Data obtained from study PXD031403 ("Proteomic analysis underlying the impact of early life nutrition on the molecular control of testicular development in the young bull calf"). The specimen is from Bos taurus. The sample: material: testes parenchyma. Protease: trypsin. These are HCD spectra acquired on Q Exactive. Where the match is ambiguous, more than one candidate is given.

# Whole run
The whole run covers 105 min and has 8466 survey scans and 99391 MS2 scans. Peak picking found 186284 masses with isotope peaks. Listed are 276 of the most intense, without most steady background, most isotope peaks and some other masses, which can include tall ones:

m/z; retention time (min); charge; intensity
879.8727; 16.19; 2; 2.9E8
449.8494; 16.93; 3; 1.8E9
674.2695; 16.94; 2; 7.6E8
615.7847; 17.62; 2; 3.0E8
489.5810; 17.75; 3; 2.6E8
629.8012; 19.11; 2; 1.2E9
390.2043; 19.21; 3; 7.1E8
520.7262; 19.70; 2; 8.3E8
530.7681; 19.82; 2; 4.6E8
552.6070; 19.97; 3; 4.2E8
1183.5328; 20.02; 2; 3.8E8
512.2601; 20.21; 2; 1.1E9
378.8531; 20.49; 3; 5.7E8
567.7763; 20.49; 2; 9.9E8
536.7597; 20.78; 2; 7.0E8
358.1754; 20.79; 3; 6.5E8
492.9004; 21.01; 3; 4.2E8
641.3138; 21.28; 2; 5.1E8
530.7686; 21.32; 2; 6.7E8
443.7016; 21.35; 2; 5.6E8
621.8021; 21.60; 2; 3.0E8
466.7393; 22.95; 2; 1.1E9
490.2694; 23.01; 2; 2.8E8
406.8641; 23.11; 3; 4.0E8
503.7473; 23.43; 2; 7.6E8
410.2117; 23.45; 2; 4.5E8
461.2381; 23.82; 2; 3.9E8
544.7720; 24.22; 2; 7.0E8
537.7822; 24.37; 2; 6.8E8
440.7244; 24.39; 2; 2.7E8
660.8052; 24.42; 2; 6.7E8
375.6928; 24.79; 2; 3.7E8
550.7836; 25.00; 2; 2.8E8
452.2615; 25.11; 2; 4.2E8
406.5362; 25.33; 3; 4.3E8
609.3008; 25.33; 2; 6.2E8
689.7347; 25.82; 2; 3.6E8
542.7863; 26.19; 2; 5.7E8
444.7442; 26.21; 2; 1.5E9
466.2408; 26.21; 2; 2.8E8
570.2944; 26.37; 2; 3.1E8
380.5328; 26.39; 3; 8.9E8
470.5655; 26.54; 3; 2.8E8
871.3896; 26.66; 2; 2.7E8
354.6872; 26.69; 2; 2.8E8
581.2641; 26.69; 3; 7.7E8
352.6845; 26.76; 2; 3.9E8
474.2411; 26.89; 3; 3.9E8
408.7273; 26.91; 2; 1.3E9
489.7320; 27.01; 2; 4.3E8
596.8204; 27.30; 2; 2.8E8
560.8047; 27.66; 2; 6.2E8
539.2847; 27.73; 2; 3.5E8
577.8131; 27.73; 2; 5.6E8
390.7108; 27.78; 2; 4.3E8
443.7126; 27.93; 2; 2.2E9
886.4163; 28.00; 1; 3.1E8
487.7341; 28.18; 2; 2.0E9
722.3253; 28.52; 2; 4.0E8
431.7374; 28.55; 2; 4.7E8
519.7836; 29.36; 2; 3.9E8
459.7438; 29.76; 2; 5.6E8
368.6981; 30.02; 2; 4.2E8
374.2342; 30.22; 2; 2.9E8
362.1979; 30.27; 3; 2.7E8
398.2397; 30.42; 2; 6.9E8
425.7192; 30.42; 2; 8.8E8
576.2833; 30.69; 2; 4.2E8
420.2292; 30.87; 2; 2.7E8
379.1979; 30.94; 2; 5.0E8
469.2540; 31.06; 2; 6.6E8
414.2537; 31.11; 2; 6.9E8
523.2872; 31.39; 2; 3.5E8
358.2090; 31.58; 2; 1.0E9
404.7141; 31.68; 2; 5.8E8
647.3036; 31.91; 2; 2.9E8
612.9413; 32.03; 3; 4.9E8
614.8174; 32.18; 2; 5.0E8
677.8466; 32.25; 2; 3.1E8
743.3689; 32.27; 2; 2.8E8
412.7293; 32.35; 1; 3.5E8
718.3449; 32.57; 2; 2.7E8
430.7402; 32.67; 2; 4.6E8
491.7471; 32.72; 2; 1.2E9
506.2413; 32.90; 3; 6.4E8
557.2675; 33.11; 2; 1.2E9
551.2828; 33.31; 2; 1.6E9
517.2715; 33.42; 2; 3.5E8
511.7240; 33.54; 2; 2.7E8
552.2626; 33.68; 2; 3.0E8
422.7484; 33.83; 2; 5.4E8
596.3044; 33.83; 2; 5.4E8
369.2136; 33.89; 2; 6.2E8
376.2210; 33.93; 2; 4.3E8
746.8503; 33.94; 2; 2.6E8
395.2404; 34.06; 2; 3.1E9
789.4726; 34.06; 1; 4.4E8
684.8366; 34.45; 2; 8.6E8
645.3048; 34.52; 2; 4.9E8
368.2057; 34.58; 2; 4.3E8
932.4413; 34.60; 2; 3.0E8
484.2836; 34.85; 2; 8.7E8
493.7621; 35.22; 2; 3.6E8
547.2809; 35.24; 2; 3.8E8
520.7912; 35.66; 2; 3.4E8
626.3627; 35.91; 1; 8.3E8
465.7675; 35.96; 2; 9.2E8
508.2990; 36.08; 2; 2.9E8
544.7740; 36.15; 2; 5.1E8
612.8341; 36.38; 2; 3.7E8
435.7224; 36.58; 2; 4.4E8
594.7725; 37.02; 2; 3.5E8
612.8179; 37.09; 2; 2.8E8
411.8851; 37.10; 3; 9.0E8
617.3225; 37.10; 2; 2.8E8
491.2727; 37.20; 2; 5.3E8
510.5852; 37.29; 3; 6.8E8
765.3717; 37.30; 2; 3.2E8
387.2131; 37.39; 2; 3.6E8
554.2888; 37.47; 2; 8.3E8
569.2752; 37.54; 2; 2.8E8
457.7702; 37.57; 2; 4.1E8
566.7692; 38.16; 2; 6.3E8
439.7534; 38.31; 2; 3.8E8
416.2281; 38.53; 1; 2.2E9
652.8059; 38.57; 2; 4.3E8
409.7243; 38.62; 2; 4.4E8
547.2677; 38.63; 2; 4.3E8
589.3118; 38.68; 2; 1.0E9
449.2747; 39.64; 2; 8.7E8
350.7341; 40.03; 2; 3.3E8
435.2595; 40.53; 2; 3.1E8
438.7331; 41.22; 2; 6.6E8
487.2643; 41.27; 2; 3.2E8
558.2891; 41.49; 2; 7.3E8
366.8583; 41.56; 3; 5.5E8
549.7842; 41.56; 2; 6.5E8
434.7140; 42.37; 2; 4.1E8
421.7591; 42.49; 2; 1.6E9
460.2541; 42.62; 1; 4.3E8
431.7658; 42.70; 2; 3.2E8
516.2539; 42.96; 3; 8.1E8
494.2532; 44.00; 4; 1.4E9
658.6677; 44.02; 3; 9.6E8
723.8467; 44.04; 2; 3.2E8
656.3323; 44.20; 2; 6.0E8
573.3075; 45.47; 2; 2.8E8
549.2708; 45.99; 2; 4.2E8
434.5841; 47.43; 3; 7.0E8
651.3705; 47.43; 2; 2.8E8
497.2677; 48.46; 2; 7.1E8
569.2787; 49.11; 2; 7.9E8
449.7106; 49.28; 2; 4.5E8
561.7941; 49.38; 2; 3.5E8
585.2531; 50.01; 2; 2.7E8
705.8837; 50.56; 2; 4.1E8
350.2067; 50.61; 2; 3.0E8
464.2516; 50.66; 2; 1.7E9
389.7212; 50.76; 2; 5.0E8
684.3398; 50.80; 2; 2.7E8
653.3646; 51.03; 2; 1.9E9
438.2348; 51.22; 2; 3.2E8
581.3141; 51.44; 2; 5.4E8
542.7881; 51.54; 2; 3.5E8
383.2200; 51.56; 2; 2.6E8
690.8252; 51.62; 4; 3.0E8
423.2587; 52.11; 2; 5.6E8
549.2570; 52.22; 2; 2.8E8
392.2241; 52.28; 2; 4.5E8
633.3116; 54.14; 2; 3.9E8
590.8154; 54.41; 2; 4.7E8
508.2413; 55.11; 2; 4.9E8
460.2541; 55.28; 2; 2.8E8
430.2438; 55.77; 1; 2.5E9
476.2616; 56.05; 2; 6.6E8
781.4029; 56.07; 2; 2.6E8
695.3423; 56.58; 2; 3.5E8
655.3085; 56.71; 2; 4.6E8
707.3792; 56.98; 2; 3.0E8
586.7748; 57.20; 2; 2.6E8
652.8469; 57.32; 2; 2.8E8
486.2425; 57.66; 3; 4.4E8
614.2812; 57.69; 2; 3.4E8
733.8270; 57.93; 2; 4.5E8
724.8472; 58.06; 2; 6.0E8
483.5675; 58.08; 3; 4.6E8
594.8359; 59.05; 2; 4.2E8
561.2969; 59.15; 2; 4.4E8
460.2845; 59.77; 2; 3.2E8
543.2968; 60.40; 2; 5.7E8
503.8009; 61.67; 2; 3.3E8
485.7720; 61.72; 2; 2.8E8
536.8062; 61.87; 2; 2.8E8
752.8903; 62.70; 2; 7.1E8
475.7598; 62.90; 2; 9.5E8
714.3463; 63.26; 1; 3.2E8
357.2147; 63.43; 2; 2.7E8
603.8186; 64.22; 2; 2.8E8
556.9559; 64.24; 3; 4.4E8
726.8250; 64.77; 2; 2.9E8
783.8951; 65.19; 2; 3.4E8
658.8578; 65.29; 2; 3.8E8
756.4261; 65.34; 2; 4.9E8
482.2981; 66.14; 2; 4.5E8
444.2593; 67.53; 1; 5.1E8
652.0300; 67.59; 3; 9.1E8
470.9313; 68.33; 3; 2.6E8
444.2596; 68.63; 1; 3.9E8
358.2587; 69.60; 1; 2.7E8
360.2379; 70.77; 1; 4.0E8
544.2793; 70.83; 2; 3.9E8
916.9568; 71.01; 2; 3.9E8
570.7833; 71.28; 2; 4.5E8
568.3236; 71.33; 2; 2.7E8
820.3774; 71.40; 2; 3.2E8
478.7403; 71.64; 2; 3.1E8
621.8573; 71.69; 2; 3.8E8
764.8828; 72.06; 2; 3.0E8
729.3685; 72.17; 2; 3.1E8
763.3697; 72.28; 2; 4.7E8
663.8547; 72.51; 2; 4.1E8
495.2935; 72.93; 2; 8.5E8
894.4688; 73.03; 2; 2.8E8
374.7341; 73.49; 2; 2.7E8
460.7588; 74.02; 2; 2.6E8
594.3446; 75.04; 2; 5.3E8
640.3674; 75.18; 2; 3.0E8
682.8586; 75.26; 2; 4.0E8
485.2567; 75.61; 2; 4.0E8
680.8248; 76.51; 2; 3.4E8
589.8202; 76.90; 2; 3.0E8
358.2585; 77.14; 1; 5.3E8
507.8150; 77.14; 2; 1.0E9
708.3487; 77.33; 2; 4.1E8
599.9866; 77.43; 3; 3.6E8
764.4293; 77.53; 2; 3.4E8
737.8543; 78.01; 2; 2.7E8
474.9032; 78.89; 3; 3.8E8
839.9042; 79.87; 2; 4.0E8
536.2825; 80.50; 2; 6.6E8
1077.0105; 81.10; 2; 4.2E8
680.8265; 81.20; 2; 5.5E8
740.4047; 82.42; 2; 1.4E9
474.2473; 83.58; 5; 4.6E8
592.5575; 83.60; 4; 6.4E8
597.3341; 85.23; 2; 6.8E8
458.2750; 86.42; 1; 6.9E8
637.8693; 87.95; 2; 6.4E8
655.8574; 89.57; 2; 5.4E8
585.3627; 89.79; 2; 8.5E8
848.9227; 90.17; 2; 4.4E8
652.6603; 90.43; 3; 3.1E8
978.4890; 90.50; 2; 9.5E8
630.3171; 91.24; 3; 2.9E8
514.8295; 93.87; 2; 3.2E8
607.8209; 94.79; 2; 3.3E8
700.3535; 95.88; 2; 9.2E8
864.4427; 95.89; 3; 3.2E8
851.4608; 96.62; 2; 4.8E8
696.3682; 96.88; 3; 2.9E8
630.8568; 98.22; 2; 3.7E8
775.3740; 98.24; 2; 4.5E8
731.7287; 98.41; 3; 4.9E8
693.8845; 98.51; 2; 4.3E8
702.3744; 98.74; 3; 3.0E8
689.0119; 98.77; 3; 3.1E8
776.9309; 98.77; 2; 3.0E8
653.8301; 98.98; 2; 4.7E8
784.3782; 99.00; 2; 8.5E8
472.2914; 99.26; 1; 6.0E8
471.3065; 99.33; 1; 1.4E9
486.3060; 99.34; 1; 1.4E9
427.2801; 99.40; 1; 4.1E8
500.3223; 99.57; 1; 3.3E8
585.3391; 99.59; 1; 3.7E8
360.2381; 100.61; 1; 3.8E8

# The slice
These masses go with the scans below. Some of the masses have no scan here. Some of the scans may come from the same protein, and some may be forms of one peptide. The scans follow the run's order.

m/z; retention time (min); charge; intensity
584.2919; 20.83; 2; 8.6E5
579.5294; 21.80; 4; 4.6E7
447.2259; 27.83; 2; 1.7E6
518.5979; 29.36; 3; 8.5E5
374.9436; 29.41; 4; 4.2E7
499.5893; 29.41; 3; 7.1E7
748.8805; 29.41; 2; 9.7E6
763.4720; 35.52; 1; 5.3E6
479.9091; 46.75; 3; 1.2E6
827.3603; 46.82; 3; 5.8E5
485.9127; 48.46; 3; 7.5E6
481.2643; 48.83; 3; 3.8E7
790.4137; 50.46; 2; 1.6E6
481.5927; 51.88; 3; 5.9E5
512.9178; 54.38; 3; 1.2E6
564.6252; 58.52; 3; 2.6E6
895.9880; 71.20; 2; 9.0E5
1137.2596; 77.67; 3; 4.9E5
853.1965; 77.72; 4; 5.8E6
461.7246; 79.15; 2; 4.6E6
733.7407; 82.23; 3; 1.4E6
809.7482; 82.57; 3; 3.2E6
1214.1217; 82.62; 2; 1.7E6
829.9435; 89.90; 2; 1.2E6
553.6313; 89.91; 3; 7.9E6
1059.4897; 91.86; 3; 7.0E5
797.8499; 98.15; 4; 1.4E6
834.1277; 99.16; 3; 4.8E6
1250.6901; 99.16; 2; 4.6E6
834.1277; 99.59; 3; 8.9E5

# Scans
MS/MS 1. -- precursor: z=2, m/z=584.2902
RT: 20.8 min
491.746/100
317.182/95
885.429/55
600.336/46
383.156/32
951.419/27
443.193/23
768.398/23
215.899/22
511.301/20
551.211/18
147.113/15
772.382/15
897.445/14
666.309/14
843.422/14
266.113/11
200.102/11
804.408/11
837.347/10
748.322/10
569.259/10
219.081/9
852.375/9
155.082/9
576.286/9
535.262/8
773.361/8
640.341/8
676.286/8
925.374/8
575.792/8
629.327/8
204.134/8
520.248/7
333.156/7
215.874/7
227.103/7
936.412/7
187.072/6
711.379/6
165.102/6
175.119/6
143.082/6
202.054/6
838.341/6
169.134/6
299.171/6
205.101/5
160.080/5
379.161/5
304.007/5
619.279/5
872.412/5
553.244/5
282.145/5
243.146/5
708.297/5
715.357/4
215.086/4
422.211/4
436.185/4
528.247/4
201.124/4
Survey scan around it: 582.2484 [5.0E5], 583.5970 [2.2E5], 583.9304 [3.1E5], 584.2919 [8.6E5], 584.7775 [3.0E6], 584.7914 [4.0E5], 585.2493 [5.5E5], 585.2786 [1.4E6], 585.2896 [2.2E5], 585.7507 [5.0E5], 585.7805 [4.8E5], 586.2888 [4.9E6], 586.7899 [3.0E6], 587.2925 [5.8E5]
Peptide call: AAGAEGAEPAAPR
Probability: 0.90
Identified fragments: y1 = 175.119, y5 = 511.301, y6 = 640.341, y7 = 711.379, y8 = 768.398, y9 = 897.445, b2 = 143.082, b3 = 200.102, b7 = 528.247

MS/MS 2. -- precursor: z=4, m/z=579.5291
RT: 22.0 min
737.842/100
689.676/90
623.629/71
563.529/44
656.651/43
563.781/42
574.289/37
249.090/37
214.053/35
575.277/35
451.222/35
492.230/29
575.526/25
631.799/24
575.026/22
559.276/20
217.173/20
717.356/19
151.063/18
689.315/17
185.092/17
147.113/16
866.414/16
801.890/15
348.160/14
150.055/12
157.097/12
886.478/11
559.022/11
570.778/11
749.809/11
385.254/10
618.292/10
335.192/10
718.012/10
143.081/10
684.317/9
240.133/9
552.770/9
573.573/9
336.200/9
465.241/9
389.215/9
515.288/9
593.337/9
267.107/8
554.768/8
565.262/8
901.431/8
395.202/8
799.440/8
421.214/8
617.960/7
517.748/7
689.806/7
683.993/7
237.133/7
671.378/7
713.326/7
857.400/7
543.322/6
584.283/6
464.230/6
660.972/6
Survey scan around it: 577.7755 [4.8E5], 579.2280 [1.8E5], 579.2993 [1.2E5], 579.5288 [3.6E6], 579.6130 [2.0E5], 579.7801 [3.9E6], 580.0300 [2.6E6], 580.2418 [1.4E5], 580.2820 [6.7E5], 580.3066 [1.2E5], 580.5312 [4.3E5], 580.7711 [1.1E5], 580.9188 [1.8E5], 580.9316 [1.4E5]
Peptide call: TM(ox)VVHEKPDDLGRGGNEESTK
Probability: 0.99
Identified fragments: y1 = 147.113, y3 = 335.192, y4 = 464.230, y10^2 = 517.748, y11^2 = 574.289, y12^2 = 631.799, y13^2 = 689.315, y14^2 = 737.842, y14^3 = 492.230, y15^2 = 801.890, y16^2 = 866.414, y17^3 = 623.629, y18^3 = 656.651, y19^3 = 689.676, b2 = 249.090, b3 = 348.160, b5 = 584.283, b6 = 713.326, b7^2 = 421.214, b17^3 = 617.960, b18^3 = 660.972, y16-H2O^2 = 857.400, b2-CH4SO = 185.092, precursor-CH4SO^4 = 563.529, precursor-H2O^4 = 575.026, precursor-NH3^4 = 575.277, int VH = 237.133, int HE = 267.107, int HEK = 395.202, precursor-CH4SO^4 iso1 = 563.781, precursor-NH3^4 iso1 = 575.526, b17^3 iso1 = 618.292
Looks chimeric with: AAESGAQSAPLR [z=2] - b2 = 143.081, y3 = 385.254, y5 = 543.322, y8 = 799.440, y9 = 886.478

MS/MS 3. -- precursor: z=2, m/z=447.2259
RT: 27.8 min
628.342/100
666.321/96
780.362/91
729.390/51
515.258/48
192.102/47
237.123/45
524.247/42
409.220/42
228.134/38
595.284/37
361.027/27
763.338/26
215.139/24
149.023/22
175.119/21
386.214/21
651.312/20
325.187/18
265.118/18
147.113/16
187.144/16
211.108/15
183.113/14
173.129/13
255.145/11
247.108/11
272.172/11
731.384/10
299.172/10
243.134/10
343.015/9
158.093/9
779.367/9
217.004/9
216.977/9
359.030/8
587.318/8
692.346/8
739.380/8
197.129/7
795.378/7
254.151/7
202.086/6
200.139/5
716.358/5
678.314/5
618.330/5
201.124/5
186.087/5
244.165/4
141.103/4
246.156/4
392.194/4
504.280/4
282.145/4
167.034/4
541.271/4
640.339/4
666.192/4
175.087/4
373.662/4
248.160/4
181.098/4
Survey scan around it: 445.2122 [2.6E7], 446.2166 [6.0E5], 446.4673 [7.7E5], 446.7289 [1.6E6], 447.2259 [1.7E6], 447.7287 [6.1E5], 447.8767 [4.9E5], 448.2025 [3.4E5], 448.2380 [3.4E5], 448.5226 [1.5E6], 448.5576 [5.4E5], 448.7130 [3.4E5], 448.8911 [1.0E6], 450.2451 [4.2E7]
Peptide call: INAADYAR
Probability: 0.99
Identified fragments: y1 = 175.119, y2 = 246.156, y3 = 409.220, y4 = 524.247, y5 = 595.284, y6 = 666.321, y7 = 780.362, b2 = 228.134, b3 = 299.172, y1-NH3 = 158.093, y3-NH3 = 392.194, y7-NH3 = 763.338, b2-NH3 = 211.108, b3-NH3 = 282.145, a2 = 200.139
Looks chimeric with: YTIENPR [z=2] - b2 = 265.118, y2 = 272.172, y3 = 386.214, y4 = 515.258, y5 = 628.342, y6 = 729.390

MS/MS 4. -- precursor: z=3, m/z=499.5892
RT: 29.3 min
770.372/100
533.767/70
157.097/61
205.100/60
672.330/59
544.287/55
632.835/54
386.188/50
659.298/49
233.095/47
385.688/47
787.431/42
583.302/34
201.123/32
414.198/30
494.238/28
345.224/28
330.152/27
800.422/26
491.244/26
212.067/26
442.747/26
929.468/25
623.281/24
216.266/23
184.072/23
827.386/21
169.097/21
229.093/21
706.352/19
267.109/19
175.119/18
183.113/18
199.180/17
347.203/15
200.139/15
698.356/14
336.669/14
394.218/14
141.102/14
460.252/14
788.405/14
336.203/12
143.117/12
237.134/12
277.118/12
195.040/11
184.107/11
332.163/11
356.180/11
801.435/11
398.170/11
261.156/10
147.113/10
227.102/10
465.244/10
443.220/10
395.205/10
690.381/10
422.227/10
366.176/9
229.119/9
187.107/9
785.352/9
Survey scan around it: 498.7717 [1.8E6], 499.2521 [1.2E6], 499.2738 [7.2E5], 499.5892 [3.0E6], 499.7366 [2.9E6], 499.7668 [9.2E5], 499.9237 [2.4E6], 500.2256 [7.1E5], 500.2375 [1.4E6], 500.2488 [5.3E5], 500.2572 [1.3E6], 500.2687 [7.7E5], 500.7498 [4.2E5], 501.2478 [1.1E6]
Peptide call: TMVVHEKPDDLGR
Probability: 0.99
Identified fragments: y1 = 175.119, y3 = 345.224, y4 = 460.252, y6 = 672.330, y6^2 = 336.669, y7 = 800.422, y8 = 929.468, y9^2 = 533.767, y10^2 = 583.302, y11^2 = 632.835, y11^3 = 422.227, y12^2 = 698.356, b2 = 233.095, b3 = 332.163, y4-NH3 = 443.220, a2 = 205.100, int VVH = 336.203, int VHE = 366.176, int HEK = 395.205, int VVHE = 465.244

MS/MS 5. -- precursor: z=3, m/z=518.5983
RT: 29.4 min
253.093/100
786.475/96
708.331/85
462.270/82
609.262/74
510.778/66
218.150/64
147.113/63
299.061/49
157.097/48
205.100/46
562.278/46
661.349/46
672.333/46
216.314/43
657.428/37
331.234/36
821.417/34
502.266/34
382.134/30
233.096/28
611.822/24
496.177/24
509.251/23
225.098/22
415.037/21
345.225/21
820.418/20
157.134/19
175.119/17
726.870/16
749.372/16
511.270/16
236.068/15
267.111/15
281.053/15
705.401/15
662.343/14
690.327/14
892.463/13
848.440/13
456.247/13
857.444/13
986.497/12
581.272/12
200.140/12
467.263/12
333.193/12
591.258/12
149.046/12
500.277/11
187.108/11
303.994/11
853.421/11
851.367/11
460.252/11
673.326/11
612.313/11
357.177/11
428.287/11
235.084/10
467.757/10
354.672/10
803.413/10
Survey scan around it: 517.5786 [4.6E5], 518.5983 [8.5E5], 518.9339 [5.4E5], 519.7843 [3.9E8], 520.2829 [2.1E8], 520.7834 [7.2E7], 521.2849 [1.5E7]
Compared with scan 4, this peptide measures about 57.03 Da heavier. Shared peaks include that scan's b2, y1, y3, y4 and y6. Shifted by that mass, divided by the ion's charge: scan 4's y7 to 857.444, y8 to 986.497, y9^2 to 562.278, y11^2 to 661.349, y12^2 to 726.870.
Peptide call: TMVVHEK(cam)PDDLGR
Probability: 0.90
Identified fragments: y1 = 175.119, y3 = 345.225, y4 = 460.252, y6 = 672.333, y7 = 857.444, y8 = 986.497, y9^2 = 562.278, y11^2 = 661.349, y12^2 = 726.870, b2 = 233.096, a2 = 205.100

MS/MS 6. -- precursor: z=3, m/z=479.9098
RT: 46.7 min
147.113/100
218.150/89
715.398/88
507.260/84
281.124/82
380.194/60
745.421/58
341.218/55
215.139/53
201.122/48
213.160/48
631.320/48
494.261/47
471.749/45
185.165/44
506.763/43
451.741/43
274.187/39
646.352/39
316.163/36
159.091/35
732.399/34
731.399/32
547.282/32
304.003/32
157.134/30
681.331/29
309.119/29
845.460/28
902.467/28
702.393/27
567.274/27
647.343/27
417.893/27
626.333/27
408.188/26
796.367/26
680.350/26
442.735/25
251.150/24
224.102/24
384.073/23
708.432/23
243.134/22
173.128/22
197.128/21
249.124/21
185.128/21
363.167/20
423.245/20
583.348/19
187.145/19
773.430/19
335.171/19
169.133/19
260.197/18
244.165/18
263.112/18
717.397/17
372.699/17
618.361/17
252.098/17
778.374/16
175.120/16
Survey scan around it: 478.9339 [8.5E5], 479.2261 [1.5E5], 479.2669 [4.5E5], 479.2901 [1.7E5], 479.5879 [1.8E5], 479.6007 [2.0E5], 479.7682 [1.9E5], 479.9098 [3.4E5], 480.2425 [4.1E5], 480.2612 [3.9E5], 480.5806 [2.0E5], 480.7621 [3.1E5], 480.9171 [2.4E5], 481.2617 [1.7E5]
Peptide call: GD(-h2o)GPVQGTIHFEAK
Probability: 0.65
Competing matches: GDGPVQGT(-h2o)IHFEAK (0.05); anything else (0.30)
The site of the modification is ambiguous.
Identified fragments, taking the likeliest candidate: y1 = 147.113, y2 = 218.150, y4 = 494.261, y5 = 631.320, y5^2 = 316.163, y7 = 845.460, y8 = 902.467, y8^2 = 451.741, b4 = 309.119, b5 = 408.188, y2-NH3 = 201.122, y8-H2O^2 = 442.735, y9-H2O^2 = 506.763, y9-NH3^2 = 507.260, a4 = 281.124, a5 = 380.194, int D(-h2o)GP = 252.098

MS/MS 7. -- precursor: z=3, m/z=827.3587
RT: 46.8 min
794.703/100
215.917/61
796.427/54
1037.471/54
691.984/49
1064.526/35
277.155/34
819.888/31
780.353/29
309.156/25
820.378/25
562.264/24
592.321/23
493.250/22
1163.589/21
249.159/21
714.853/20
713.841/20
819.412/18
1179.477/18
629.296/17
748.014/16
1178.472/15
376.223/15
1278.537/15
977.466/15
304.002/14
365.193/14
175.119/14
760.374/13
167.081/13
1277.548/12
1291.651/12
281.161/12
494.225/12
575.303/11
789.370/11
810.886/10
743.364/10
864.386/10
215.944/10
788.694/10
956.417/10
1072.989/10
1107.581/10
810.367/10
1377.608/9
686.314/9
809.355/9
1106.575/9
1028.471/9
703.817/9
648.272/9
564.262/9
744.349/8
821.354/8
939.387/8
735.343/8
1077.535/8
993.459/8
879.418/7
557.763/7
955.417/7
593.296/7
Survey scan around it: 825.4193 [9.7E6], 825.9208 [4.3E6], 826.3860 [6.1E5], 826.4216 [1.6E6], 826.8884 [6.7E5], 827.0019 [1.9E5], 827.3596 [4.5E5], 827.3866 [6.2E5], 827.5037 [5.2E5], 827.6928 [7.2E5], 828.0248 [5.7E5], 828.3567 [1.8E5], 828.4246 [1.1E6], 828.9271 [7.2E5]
Peptide call: no reliable match

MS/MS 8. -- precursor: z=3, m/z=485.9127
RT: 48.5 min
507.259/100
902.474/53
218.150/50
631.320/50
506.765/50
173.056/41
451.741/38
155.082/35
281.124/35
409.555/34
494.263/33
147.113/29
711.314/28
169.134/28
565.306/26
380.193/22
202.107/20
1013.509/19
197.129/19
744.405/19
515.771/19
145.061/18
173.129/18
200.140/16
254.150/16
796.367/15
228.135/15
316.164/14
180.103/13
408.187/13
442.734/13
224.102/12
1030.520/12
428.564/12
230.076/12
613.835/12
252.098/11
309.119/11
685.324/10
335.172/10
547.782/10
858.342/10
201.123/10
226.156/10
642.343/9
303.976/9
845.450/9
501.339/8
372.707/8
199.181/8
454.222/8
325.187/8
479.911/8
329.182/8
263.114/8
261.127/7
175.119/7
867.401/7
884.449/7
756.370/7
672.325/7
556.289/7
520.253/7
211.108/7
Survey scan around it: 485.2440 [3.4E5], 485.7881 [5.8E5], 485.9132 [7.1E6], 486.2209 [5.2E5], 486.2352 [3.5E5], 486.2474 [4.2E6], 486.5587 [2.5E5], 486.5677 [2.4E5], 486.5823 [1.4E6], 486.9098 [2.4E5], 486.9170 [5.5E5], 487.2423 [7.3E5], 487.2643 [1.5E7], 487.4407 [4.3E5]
Peptide call: GDGPVQGTIHFEAK
Probability: 0.99
Identified fragments: y1 = 147.113, y2 = 218.150, y4 = 494.263, y5 = 631.320, y5^2 = 316.164, y6 = 744.405, y6^2 = 372.707, y7 = 845.450, y8 = 902.474, y8^2 = 451.741, y9^2 = 515.771, y10^2 = 565.306, y11^2 = 613.835, y11^3 = 409.555, y12^2 = 642.343, y12^3 = 428.564, b2 = 173.056, b3 = 230.076, y2-H2O = 200.140, y2-NH3 = 201.123, y3-H2O = 329.182, y8-H2O^2 = 442.734, y9-NH3 = 1013.509, y9-H2O^2 = 506.765, y9-NH3^2 = 507.259, b4-H2O = 309.119, b5-H2O = 408.187, a2 = 145.061, precursor-H2O^3 = 479.911, int GP = 155.082, int PV-CO = 169.134, int PV = 197.129, int VQ = 228.135, int GPV = 254.150, int PVQ = 325.187

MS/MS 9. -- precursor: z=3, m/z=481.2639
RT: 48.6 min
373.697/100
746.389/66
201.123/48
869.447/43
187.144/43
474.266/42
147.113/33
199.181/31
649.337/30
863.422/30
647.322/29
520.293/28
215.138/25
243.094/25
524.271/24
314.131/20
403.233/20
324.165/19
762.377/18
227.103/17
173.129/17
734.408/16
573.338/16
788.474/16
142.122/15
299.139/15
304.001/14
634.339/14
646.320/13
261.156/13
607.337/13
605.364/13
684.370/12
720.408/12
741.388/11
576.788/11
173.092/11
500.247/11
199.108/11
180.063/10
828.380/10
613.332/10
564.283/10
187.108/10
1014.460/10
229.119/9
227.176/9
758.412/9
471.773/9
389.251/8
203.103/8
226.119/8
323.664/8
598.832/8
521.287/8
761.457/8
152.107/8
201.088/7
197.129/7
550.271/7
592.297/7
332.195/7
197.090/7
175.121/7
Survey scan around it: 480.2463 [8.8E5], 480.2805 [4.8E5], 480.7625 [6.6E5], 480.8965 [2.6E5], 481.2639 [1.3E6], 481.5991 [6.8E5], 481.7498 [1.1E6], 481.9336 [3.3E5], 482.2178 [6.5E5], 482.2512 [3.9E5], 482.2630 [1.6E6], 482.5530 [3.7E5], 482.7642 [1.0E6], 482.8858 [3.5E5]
Peptide call: DLDRIAGQVAAANK
Probability: 0.99
Identified fragments: y1 = 147.113, y2 = 261.156, y3 = 332.195, y4 = 403.233, y5 = 474.266, y6 = 573.338, y8 = 758.412, y10^2 = 471.773, y12^2 = 607.337, b2 = 229.119, b4 = 500.247, b5 = 613.332, b6 = 684.370, b7 = 741.388, b8 = 869.447, a2 = 201.123

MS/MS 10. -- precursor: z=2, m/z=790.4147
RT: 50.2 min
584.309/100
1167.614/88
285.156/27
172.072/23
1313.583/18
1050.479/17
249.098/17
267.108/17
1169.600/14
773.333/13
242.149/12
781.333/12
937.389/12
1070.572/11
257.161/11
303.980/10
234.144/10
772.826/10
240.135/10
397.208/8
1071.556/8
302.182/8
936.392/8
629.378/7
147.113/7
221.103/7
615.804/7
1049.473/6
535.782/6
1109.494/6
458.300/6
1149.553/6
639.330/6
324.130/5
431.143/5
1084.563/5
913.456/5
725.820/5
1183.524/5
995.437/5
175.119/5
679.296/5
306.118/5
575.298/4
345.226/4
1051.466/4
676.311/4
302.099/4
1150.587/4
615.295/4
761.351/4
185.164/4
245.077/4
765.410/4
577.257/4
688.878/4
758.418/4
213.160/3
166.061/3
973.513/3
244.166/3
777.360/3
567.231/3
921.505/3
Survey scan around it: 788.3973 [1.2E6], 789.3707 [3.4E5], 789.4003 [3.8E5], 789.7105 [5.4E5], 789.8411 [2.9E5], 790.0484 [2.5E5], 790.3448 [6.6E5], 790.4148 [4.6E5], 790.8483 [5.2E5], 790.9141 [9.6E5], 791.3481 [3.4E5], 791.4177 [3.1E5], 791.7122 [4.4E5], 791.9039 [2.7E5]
Peptide call: GNIQPPNTEGNIGIR
Probability: 0.99
Identified fragments: y1 = 175.119, y3 = 345.226, y6 = 629.378, y7 = 758.418, y9 = 973.513, y10 = 1070.572, y10^2 = 535.782, y11 = 1167.614, y11^2 = 584.309, b2 = 172.072, b3 = 285.156, y11-NH3 = 1150.587, y11-H2O^2 = 575.298, y12-H2O^2 = 639.330, a3 = 257.161, int IQ = 242.149
Looks chimeric with: ADDEVIC(cam)TSYYSR [z=2] - b3 = 302.099, b4 = 431.143, y7 = 936.392, y8 = 1049.473

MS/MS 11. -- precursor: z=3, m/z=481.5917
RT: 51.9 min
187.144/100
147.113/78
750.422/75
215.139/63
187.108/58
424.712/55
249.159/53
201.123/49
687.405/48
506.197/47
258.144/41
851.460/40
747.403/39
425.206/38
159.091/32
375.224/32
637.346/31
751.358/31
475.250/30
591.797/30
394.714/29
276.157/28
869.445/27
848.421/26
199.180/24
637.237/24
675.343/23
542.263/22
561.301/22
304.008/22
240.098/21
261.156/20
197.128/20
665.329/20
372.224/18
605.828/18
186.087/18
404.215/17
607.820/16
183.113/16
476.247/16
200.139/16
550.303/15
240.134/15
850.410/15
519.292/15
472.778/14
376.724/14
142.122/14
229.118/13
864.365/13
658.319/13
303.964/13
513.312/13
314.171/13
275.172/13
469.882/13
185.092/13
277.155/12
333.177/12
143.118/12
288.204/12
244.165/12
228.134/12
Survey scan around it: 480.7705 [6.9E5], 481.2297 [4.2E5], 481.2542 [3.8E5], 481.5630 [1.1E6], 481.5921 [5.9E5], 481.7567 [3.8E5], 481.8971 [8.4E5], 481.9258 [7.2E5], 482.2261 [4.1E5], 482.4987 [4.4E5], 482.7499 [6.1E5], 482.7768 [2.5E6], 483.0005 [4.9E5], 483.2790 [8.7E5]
Relative to scan 9, the neutral mass is about 0.98 Da heavier. Recurring here: that scan's b2, b8 and y1. Moved by the same mass: that scan's y3 to 333.177, y4 to 404.215, y5 to 475.250.
Peptide call: DLDRIAGQVAAAN(deam)K
Probability: 0.70
Competing matches: anything else (0.30)
Identified fragments: y1 = 147.113, y3 = 333.177, y4 = 404.215, y5 = 475.250, b2 = 229.118, b8 = 869.445, b9-NH3^2 = 476.247, a2 = 201.123

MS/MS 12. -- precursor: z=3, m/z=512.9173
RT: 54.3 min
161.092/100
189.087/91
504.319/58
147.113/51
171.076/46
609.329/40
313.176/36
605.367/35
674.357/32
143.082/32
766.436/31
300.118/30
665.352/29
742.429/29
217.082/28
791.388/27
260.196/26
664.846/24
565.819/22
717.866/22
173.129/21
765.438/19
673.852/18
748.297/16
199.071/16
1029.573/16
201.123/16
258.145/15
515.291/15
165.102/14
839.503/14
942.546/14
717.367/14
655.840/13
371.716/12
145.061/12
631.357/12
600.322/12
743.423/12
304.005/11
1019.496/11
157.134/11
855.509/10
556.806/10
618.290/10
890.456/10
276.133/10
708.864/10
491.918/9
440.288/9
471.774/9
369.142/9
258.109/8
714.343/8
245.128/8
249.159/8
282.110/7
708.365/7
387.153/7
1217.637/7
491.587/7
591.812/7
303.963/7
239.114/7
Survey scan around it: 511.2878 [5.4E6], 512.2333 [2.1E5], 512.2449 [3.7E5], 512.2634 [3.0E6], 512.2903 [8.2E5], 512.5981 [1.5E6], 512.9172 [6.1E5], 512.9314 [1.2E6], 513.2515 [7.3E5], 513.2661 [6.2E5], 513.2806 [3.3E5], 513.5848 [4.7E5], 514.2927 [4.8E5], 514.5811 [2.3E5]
Peptide call: ISTSEEVC(cam)SFHLK
Probability: 0.90
Identified fragments: y1 = 147.113, y2 = 260.196, y5 = 631.357, y6 = 791.388, y7 = 890.456, y8 = 1019.496, y10^2 = 618.290, b2 = 201.123, a2 = 173.129
Looks chimeric with: TSESTSSLHTPFLK [z=3] - b2 = 189.087, y4 = 504.319, y5 = 605.367, y6 = 742.429, y7 = 855.509, y8 = 942.546, y9 = 1029.573

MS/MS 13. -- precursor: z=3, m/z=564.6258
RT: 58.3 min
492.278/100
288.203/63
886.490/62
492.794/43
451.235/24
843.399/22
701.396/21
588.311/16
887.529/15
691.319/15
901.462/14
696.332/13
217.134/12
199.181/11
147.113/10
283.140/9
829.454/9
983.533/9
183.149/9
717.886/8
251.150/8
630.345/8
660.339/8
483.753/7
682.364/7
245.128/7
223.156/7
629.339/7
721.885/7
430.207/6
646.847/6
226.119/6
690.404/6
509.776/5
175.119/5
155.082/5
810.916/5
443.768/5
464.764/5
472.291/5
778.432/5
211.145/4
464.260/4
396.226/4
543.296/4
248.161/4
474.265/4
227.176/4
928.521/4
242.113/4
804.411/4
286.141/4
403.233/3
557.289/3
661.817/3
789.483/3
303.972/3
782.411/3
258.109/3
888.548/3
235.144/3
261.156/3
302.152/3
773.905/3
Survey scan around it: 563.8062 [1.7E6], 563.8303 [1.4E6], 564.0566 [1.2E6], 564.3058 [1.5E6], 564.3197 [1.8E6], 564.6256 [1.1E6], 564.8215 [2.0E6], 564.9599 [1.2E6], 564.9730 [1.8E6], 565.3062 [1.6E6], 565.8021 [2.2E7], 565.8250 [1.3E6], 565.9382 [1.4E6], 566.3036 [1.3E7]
Peptide call: AGEAAAERDAEITFIK
Probability: 0.90
Identified fragments: y1 = 147.113, y11^2 = 646.847, y12^2 = 682.364, y13^2 = 717.886, y14^2 = 782.411, y15^2 = 810.916, b3 = 258.109

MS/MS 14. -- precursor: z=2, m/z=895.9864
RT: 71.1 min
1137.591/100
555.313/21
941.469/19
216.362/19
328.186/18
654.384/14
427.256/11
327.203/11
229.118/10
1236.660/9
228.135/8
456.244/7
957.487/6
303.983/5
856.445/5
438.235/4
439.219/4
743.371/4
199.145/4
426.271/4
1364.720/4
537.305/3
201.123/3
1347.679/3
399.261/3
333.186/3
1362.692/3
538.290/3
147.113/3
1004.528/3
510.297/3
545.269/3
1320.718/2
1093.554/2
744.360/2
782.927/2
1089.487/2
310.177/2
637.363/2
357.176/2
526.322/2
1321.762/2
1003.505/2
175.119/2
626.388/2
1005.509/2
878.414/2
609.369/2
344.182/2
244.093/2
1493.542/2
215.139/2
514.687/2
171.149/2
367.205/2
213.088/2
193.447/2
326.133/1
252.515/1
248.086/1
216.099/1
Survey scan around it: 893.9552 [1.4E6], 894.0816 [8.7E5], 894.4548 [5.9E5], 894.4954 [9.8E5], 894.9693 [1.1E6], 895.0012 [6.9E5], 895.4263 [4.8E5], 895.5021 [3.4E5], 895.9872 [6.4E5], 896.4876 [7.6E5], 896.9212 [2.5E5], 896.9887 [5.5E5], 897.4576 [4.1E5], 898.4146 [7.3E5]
Peptide call: VEVVQVPVPTPTPDSAR
Probability: 0.99
Identified fragments: y1 = 175.119, y3 = 333.186, y5 = 545.269, y7 = 743.371, y9 = 941.469, y11 = 1137.591, y12 = 1236.660, y13 = 1364.720, b2 = 229.118, b3 = 328.186, b4 = 427.256, b5 = 555.313, b6 = 654.384, y13-NH3 = 1347.679, b3-H2O = 310.177, b5-H2O = 537.305, b5-NH3 = 538.290, b6-NH3 = 637.363, a2 = 201.123, a4 = 399.261, a6 = 626.388, int VV-CO = 171.149, int VV = 199.145, int PD = 213.088, int VQ = 228.135, int VVQ = 327.203, int VVQV = 426.271, int EVVQ = 456.244

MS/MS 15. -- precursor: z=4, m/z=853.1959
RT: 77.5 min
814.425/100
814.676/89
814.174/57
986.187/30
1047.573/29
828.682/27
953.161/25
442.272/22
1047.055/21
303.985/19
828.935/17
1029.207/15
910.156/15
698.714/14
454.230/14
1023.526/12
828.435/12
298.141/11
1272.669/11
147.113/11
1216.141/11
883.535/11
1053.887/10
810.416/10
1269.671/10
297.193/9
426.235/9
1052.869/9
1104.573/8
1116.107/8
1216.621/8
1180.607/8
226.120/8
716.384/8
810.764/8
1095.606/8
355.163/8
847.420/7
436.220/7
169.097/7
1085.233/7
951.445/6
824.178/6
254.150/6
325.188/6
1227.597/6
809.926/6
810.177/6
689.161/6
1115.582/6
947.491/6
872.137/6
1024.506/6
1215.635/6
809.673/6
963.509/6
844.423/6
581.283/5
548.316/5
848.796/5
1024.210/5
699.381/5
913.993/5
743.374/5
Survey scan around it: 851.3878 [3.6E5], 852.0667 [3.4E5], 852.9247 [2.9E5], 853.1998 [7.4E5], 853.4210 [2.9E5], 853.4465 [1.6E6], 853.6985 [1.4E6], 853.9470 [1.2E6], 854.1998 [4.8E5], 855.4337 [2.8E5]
Peptide call: VGPAEVENALAEHPAVAESAVVSSPDPVRGEVVK
Probability: 0.90
Identified fragments: y1 = 147.113, y8 = 883.535, y8^2 = 442.272, y10 = 1095.606, y10^2 = 548.316, y12 = 1269.671, y21^2 = 1047.055, y22^2 = 1115.582, y24^2 = 1215.635, y24^3 = 810.764, y26^3 = 872.137, y27^3 = 910.156, y28^3 = 953.161, y29^3 = 986.187, y30^3 = 1029.207, y31^3 = 1052.869, y32^3 = 1085.233, y32^4 = 814.174, b3 = 254.150, b4 = 325.188, b5 = 454.230, b12 = 1180.607, b15^2 = 743.374, b17^2 = 828.435, b5-H2O = 436.220, a4 = 297.193, a5 = 426.235, int GPA = 226.120, int PAE = 298.141, int GPAE = 355.163, y32^4 iso1 = 814.425, y32^4 iso2 = 814.676, b17^2 iso1 = 828.935, y24^2 iso1 = 1216.141

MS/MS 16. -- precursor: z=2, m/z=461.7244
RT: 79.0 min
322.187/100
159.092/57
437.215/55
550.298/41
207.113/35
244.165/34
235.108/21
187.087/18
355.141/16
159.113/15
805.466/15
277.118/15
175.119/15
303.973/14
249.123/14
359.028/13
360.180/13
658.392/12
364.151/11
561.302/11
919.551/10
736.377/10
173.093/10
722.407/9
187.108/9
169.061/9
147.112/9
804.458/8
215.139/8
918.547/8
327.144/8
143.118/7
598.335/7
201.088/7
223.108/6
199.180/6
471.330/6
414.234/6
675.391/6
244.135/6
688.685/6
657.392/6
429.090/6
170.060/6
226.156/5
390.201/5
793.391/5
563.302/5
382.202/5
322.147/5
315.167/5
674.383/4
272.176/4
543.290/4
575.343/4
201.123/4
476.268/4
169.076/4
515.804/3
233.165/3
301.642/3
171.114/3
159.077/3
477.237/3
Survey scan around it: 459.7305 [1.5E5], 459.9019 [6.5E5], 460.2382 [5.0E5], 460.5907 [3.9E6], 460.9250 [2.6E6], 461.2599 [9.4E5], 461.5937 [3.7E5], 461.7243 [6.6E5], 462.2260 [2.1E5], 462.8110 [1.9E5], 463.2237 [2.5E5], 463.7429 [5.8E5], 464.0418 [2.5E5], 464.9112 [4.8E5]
Peptide call: EGWLDFR
Probability: 0.99
Identified fragments: y1 = 175.119, y2 = 322.187, y3 = 437.215, y4 = 550.298, y5 = 736.377, y6 = 793.391, y5-NH3^2 = 360.180, b2-H2O = 169.061, b3-H2O = 355.141, a2 = 159.077, W immonium = 159.092

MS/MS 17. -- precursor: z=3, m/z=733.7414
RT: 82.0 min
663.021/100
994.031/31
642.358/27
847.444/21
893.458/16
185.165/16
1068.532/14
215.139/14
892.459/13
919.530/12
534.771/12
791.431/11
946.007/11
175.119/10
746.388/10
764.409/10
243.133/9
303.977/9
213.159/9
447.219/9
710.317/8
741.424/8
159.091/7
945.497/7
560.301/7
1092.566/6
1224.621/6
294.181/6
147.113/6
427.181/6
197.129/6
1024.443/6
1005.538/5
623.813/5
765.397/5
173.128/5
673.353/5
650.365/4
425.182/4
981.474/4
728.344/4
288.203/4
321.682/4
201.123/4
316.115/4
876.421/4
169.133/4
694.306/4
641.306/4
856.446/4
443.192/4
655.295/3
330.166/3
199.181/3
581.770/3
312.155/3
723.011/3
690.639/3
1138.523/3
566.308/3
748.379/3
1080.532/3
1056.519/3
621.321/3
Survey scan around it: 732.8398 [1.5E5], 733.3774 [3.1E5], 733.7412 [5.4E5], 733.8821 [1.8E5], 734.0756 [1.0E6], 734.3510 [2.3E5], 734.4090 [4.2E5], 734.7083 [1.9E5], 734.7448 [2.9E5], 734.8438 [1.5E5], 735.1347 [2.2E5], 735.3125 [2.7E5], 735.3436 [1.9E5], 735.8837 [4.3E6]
Peptide call: VLPPVPTEGLKPDDVPALADR
Probability: 0.90
Identified fragments: y1 = 175.119, y6 = 642.358, y6^2 = 321.682, y7 = 741.424, y8 = 856.446, y10 = 1068.532, y10^2 = 534.771, y14^2 = 748.379, y16^2 = 847.444, y18^2 = 945.497, y19^2 = 994.031, y19^3 = 663.021, b2 = 213.159, a2 = 185.165, int PPV = 294.181, int DVP = 312.155, int PDDV = 427.181, int PPVPTE = 621.321

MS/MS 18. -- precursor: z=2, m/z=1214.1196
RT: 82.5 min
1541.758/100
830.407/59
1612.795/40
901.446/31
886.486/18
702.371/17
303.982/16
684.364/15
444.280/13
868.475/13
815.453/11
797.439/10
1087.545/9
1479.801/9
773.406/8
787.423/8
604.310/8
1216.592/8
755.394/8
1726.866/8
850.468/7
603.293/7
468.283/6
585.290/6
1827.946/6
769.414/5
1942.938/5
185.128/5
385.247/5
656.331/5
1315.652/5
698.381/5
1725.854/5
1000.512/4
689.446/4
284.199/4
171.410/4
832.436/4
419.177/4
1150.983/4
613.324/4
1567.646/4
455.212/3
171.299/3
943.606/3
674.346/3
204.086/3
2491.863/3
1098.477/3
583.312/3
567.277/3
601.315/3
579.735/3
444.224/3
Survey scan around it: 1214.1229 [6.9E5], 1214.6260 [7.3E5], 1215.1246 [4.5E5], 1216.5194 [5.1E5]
Peptide call: AIVTTDTLAPEVESVAPEC(cam)PSLK
Probability: 0.99
Identified fragments: y4 = 444.280, y5 = 604.310, y7 = 830.407, y8 = 901.446, y9 = 1000.512, y10 = 1087.545, y11 = 1216.592, y12 = 1315.652, y14 = 1541.758, y15 = 1612.795, y16 = 1725.854, b2 = 185.128, b3 = 284.199, b4 = 385.247, b6 = 601.315, b7 = 702.371, b8 = 815.453, b9 = 886.486, b5-H2O = 468.283, b6-H2O = 583.312, b7-H2O = 684.364, b8-H2O = 797.439, b9-H2O = 868.475, int TTDT = 419.177, int PEVE = 455.212, y16 iso1 = 1726.866

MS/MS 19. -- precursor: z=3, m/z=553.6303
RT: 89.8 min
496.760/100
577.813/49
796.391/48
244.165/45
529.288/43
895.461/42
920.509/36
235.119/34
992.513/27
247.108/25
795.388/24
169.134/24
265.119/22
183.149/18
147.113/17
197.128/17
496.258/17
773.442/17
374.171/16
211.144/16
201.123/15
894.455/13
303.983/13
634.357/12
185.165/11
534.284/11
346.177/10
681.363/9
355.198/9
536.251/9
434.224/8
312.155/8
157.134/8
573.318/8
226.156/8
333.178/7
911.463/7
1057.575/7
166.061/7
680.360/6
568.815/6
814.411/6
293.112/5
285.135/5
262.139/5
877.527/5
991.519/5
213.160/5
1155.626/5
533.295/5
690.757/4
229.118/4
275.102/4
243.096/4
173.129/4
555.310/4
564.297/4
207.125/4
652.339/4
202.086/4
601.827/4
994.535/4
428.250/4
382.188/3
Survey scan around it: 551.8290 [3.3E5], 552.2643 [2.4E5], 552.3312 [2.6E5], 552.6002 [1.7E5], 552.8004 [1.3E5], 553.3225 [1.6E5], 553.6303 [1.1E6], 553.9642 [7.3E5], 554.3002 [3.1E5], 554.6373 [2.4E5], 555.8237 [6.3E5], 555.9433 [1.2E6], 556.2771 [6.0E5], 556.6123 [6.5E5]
Peptide call: EYVLPHFSISIEPK
Probability: 0.99
Identified fragments: y1 = 147.113, y2 = 244.165, y5 = 573.318, y7 = 773.442, y8 = 920.509, y9 = 1057.575, y9^2 = 529.288, y10^2 = 577.813, y11^2 = 634.357, b2 = 293.112, y2-H2O = 226.156, y3-H2O = 355.198, y5-H2O = 555.310, y10-H2O^2 = 568.815, b2-H2O = 275.102, b3-H2O = 374.171, a2 = 265.119, int PHF = 382.188

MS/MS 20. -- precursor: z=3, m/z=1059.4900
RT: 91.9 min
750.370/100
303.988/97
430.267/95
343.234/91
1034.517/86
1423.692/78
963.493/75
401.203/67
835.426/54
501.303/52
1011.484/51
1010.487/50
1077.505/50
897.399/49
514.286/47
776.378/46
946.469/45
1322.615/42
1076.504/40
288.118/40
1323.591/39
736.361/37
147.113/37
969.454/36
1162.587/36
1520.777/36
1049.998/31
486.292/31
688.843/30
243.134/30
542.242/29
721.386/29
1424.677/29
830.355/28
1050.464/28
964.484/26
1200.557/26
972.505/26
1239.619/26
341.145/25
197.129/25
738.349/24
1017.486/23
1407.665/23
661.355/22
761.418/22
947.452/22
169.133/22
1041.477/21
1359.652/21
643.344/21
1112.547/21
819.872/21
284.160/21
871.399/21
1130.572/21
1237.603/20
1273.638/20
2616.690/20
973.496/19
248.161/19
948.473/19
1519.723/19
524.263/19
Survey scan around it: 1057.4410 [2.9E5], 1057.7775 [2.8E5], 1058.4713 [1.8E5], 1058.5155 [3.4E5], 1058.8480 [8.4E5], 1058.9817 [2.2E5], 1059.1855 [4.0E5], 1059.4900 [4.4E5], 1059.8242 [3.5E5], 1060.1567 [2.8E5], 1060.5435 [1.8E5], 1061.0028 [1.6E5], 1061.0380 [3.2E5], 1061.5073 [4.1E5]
Peptide call: TGELIFDPVSASDTGDFTC(cam)QAQNGYASPVK via the M+1 peak
Probability: 0.99
Identified fragments: y1 = 147.113, y3 = 343.234, y4 = 430.267, y5 = 501.303, y7 = 721.386, y8 = 835.426, y9 = 963.493, y10 = 1034.517, y11 = 1162.587, y12 = 1322.615, b3 = 288.118, b4 = 401.203, b5 = 514.286, b6 = 661.355, b7 = 776.378, b9 = 972.505, b11 = 1130.572, y9-NH3 = 946.469, y20-NH3^2 = 1050.464, b6-H2O = 643.344, a5 = 486.292, int PV-CO = 169.133, int PV = 197.129, int EL = 243.134, int PVS = 284.160

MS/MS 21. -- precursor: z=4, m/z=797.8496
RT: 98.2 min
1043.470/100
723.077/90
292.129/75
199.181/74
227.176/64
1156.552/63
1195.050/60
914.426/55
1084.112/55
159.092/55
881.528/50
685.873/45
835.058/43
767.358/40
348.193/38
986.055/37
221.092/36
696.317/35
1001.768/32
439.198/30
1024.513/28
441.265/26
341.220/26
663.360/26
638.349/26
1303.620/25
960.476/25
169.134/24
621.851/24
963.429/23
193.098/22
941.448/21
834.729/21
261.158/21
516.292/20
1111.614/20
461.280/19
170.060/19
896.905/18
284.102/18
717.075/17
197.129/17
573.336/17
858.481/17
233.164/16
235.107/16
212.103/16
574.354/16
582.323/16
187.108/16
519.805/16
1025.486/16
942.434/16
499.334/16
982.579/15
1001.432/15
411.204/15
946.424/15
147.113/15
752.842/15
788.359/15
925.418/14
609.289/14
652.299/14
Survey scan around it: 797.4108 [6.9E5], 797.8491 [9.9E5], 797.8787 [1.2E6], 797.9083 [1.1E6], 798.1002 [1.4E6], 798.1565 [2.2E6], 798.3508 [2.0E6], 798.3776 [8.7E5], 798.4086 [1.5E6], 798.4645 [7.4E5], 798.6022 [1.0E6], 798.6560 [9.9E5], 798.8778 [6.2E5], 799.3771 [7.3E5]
Peptide call: WNDYDRPEEFNFASDVLDHWTQM(ox)EK
Probability: 0.75
Competing matches: anything else (0.25)
Identified fragments: y1 = 147.113, y3^2 = 212.103, y5 = 652.299, y12^2 = 752.842, y13^2 = 788.359, y23^3 = 963.429, y24^3 = 1001.432, b2-NH3 = 284.102, W immonium = 159.092, y24^3 iso1 = 1001.768
Looks chimeric with: GYAFIEFASFEDAK [z=2] - b2 = 221.092, b3 = 292.129, b4 = 439.198, y5 = 609.289, y6 = 696.317, y7 = 767.358, y8 = 914.426, y9 = 1043.470, y10 = 1156.552, y11 = 1303.620

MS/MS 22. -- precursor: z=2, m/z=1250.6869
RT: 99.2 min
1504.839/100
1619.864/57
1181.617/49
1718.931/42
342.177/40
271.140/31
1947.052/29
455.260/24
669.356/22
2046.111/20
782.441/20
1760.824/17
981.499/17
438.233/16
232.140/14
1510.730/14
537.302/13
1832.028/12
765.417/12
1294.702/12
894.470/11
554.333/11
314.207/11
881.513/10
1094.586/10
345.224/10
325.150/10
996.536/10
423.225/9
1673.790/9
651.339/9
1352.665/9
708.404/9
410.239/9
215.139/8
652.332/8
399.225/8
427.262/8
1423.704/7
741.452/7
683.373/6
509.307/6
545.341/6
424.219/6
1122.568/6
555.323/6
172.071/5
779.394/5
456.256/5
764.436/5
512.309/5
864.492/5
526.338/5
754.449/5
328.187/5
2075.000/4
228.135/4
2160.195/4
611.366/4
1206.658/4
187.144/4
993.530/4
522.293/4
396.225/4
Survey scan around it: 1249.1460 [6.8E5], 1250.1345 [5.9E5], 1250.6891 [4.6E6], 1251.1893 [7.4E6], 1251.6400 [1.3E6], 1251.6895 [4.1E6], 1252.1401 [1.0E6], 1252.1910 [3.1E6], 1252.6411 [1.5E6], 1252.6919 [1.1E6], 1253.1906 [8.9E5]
Peptide call: NGVAIVDIVDPLISLSGEYSIIGR
Probability: 0.99
Identified fragments: y2 = 232.140, y3 = 345.224, y5 = 545.341, y6 = 708.404, y8 = 894.470, y9 = 981.499, y10 = 1094.586, y11 = 1181.617, y12 = 1294.702, y14 = 1504.839, y15 = 1619.864, y16 = 1718.931, y17 = 1832.028, y18 = 1947.052, y19 = 2046.111, b2 = 172.071, b3 = 271.140, b4 = 342.177, b5 = 455.260, b6 = 554.333, b7 = 669.356, b8 = 782.441, b9 = 881.513, b10 = 996.536, b4-NH3 = 325.150, b5-NH3 = 438.233, b6-NH3 = 537.302, b7-H2O = 651.339, b7-NH3 = 652.332, b8-H2O = 764.436, b8-NH3 = 765.417, a6 = 526.338, a8 = 754.449, int GVA = 228.135, int LIS = 314.207, int IVD = 328.187, int AIVD = 399.225

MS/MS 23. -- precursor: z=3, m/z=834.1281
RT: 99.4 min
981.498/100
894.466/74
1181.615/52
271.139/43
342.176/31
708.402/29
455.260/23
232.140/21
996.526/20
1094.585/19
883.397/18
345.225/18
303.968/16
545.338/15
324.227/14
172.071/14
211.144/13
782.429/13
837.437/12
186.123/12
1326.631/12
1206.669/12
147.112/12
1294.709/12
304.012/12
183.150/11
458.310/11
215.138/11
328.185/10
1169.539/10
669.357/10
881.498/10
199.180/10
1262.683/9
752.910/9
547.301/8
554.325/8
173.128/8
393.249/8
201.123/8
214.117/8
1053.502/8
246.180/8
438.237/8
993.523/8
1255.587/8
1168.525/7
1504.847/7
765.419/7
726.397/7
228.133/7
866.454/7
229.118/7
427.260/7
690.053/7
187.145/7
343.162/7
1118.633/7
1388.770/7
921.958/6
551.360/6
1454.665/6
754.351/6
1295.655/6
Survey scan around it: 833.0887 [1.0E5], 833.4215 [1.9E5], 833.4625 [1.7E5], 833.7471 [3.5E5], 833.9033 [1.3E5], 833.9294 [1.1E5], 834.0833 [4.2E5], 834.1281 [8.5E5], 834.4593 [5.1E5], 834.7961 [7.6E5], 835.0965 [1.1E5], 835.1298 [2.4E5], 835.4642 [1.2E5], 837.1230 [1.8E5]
Same neutral mass as scan 22, in a different charge state and at about the same time. Recurring here: that scan's y5, y6, y8, y9, y10, y11, y12 and y14.
Peptide call: NGVAIVDIVDPLISLSGEYSIIGR
Probability: 0.99
Identified fragments: y2 = 232.140, y3 = 345.225, y4 = 458.310, y5 = 545.338, y6 = 708.402, y7 = 837.437, y8 = 894.466, y9 = 981.498, y10 = 1094.585, y11 = 1181.615, y12 = 1294.709, y14 = 1504.847, y14^2 = 752.910, b2 = 172.071, b3 = 271.139, b4 = 342.176, b5 = 455.260, b6 = 554.325, b7 = 669.357, b8 = 782.429, b9 = 881.498, b10 = 996.526, b12 = 1206.669, b5-NH3 = 438.237, b8-NH3 = 765.419, b14-H2O = 1388.770, int IS-CO = 173.128, int PL-CO = 183.150, int IS = 201.123, int PL = 211.144, int GVA = 228.133, int DI = 229.118, int PLI = 324.227, int IVD = 328.185

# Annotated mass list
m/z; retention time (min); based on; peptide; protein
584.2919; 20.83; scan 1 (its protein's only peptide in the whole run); AAGAEGAEPAAPR; NHSL3 (rests on one peptide)
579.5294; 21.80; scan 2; TM(ox)VVHEKPDDLGRGGNEESTK; SOD1
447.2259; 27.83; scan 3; INAADYAR; ABHD14B
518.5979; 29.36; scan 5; TMVVHEK(cam)PDDLGR; SOD1
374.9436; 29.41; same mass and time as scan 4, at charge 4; TMVVHEKPDDLGR; SOD1
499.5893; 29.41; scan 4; TMVVHEKPDDLGR; SOD1
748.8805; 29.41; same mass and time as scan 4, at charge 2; TMVVHEKPDDLGR; SOD1
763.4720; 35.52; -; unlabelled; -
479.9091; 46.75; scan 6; GD(-h2o)GPVQGTIHFEAK (uncertain); SOD1, if the peptide is right
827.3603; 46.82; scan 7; unlabelled; -
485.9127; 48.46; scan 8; GDGPVQGTIHFEAK; SOD1
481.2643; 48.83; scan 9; DLDRIAGQVAAANK; RPS19
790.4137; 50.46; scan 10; GNIQPPNTEGNIGIR; ACSM1
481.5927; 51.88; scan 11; DLDRIAGQVAAAN(deam)K (uncertain); RPS19, if the peptide is right
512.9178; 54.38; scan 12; ISTSEEVC(cam)SFHLK; Complement C5 (F1MY85)
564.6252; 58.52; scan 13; AGEAAAERDAEITFIK; Complement C5 (F1MY85)
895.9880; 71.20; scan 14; VEVVQVPVPTPTPDSAR; TRMT1L
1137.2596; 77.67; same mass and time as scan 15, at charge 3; VGPAEVENALAEHPAVAESAVVSSPDPVRGEVVK; ACSM1
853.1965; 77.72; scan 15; VGPAEVENALAEHPAVAESAVVSSPDPVRGEVVK; ACSM1
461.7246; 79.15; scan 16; EGWLDFR; ACSM1
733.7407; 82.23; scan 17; VLPPVPTEGLKPDDVPALADR; AGPAT1
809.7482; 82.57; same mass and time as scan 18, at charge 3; AIVTTDTLAPEVESVAPEC(cam)PSLK; ACSM1
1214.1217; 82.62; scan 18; AIVTTDTLAPEVESVAPEC(cam)PSLK; ACSM1
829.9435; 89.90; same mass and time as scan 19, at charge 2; EYVLPHFSISIEPK; Complement C5 (F1MY85)
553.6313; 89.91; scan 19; EYVLPHFSISIEPK; Complement C5 (F1MY85)
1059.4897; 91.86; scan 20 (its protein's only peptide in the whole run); TGELIFDPVSASDTGDFTC(cam)QAQNGYASPVK via the M+1 peak; F11R (rests on one peptide)
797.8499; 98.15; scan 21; WNDYDRPEEFNFASDVLDHWTQM(ox)EK (uncertain); ACSM1, if the peptide is right
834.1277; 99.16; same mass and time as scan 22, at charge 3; NGVAIVDIVDPLISLSGEYSIIGR; SOD1
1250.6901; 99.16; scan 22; NGVAIVDIVDPLISLSGEYSIIGR; SOD1
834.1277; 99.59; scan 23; NGVAIVDIVDPLISLSGEYSIIGR; SOD1

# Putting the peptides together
- Scans 2, 4, 5, 8, 22 and 23: 4 peptides of Superoxide dismutase [Cu-Zn] (SOD1, P00442). These scans cover residues 11-24 and 91-135 of its 152 residues. Scan 6 may belong here too.
- Scans 10, 15, 16 and 18: 4 peptides of Acyl-coenzyme A synthetase ACSM1, mitochondrial (ACSM1, Q9BEA2). These scans cover residues 161-183, 194-200, 405-419 and 479-512 of its 577 residues. Scan 21 may belong here too.
- Scans 12, 13 and 19: 3 peptides of Complement C5 (C5, F1MY85). These scans cover residues 221-234, 1369-1381 and 1585-1600 of its 1677 residues.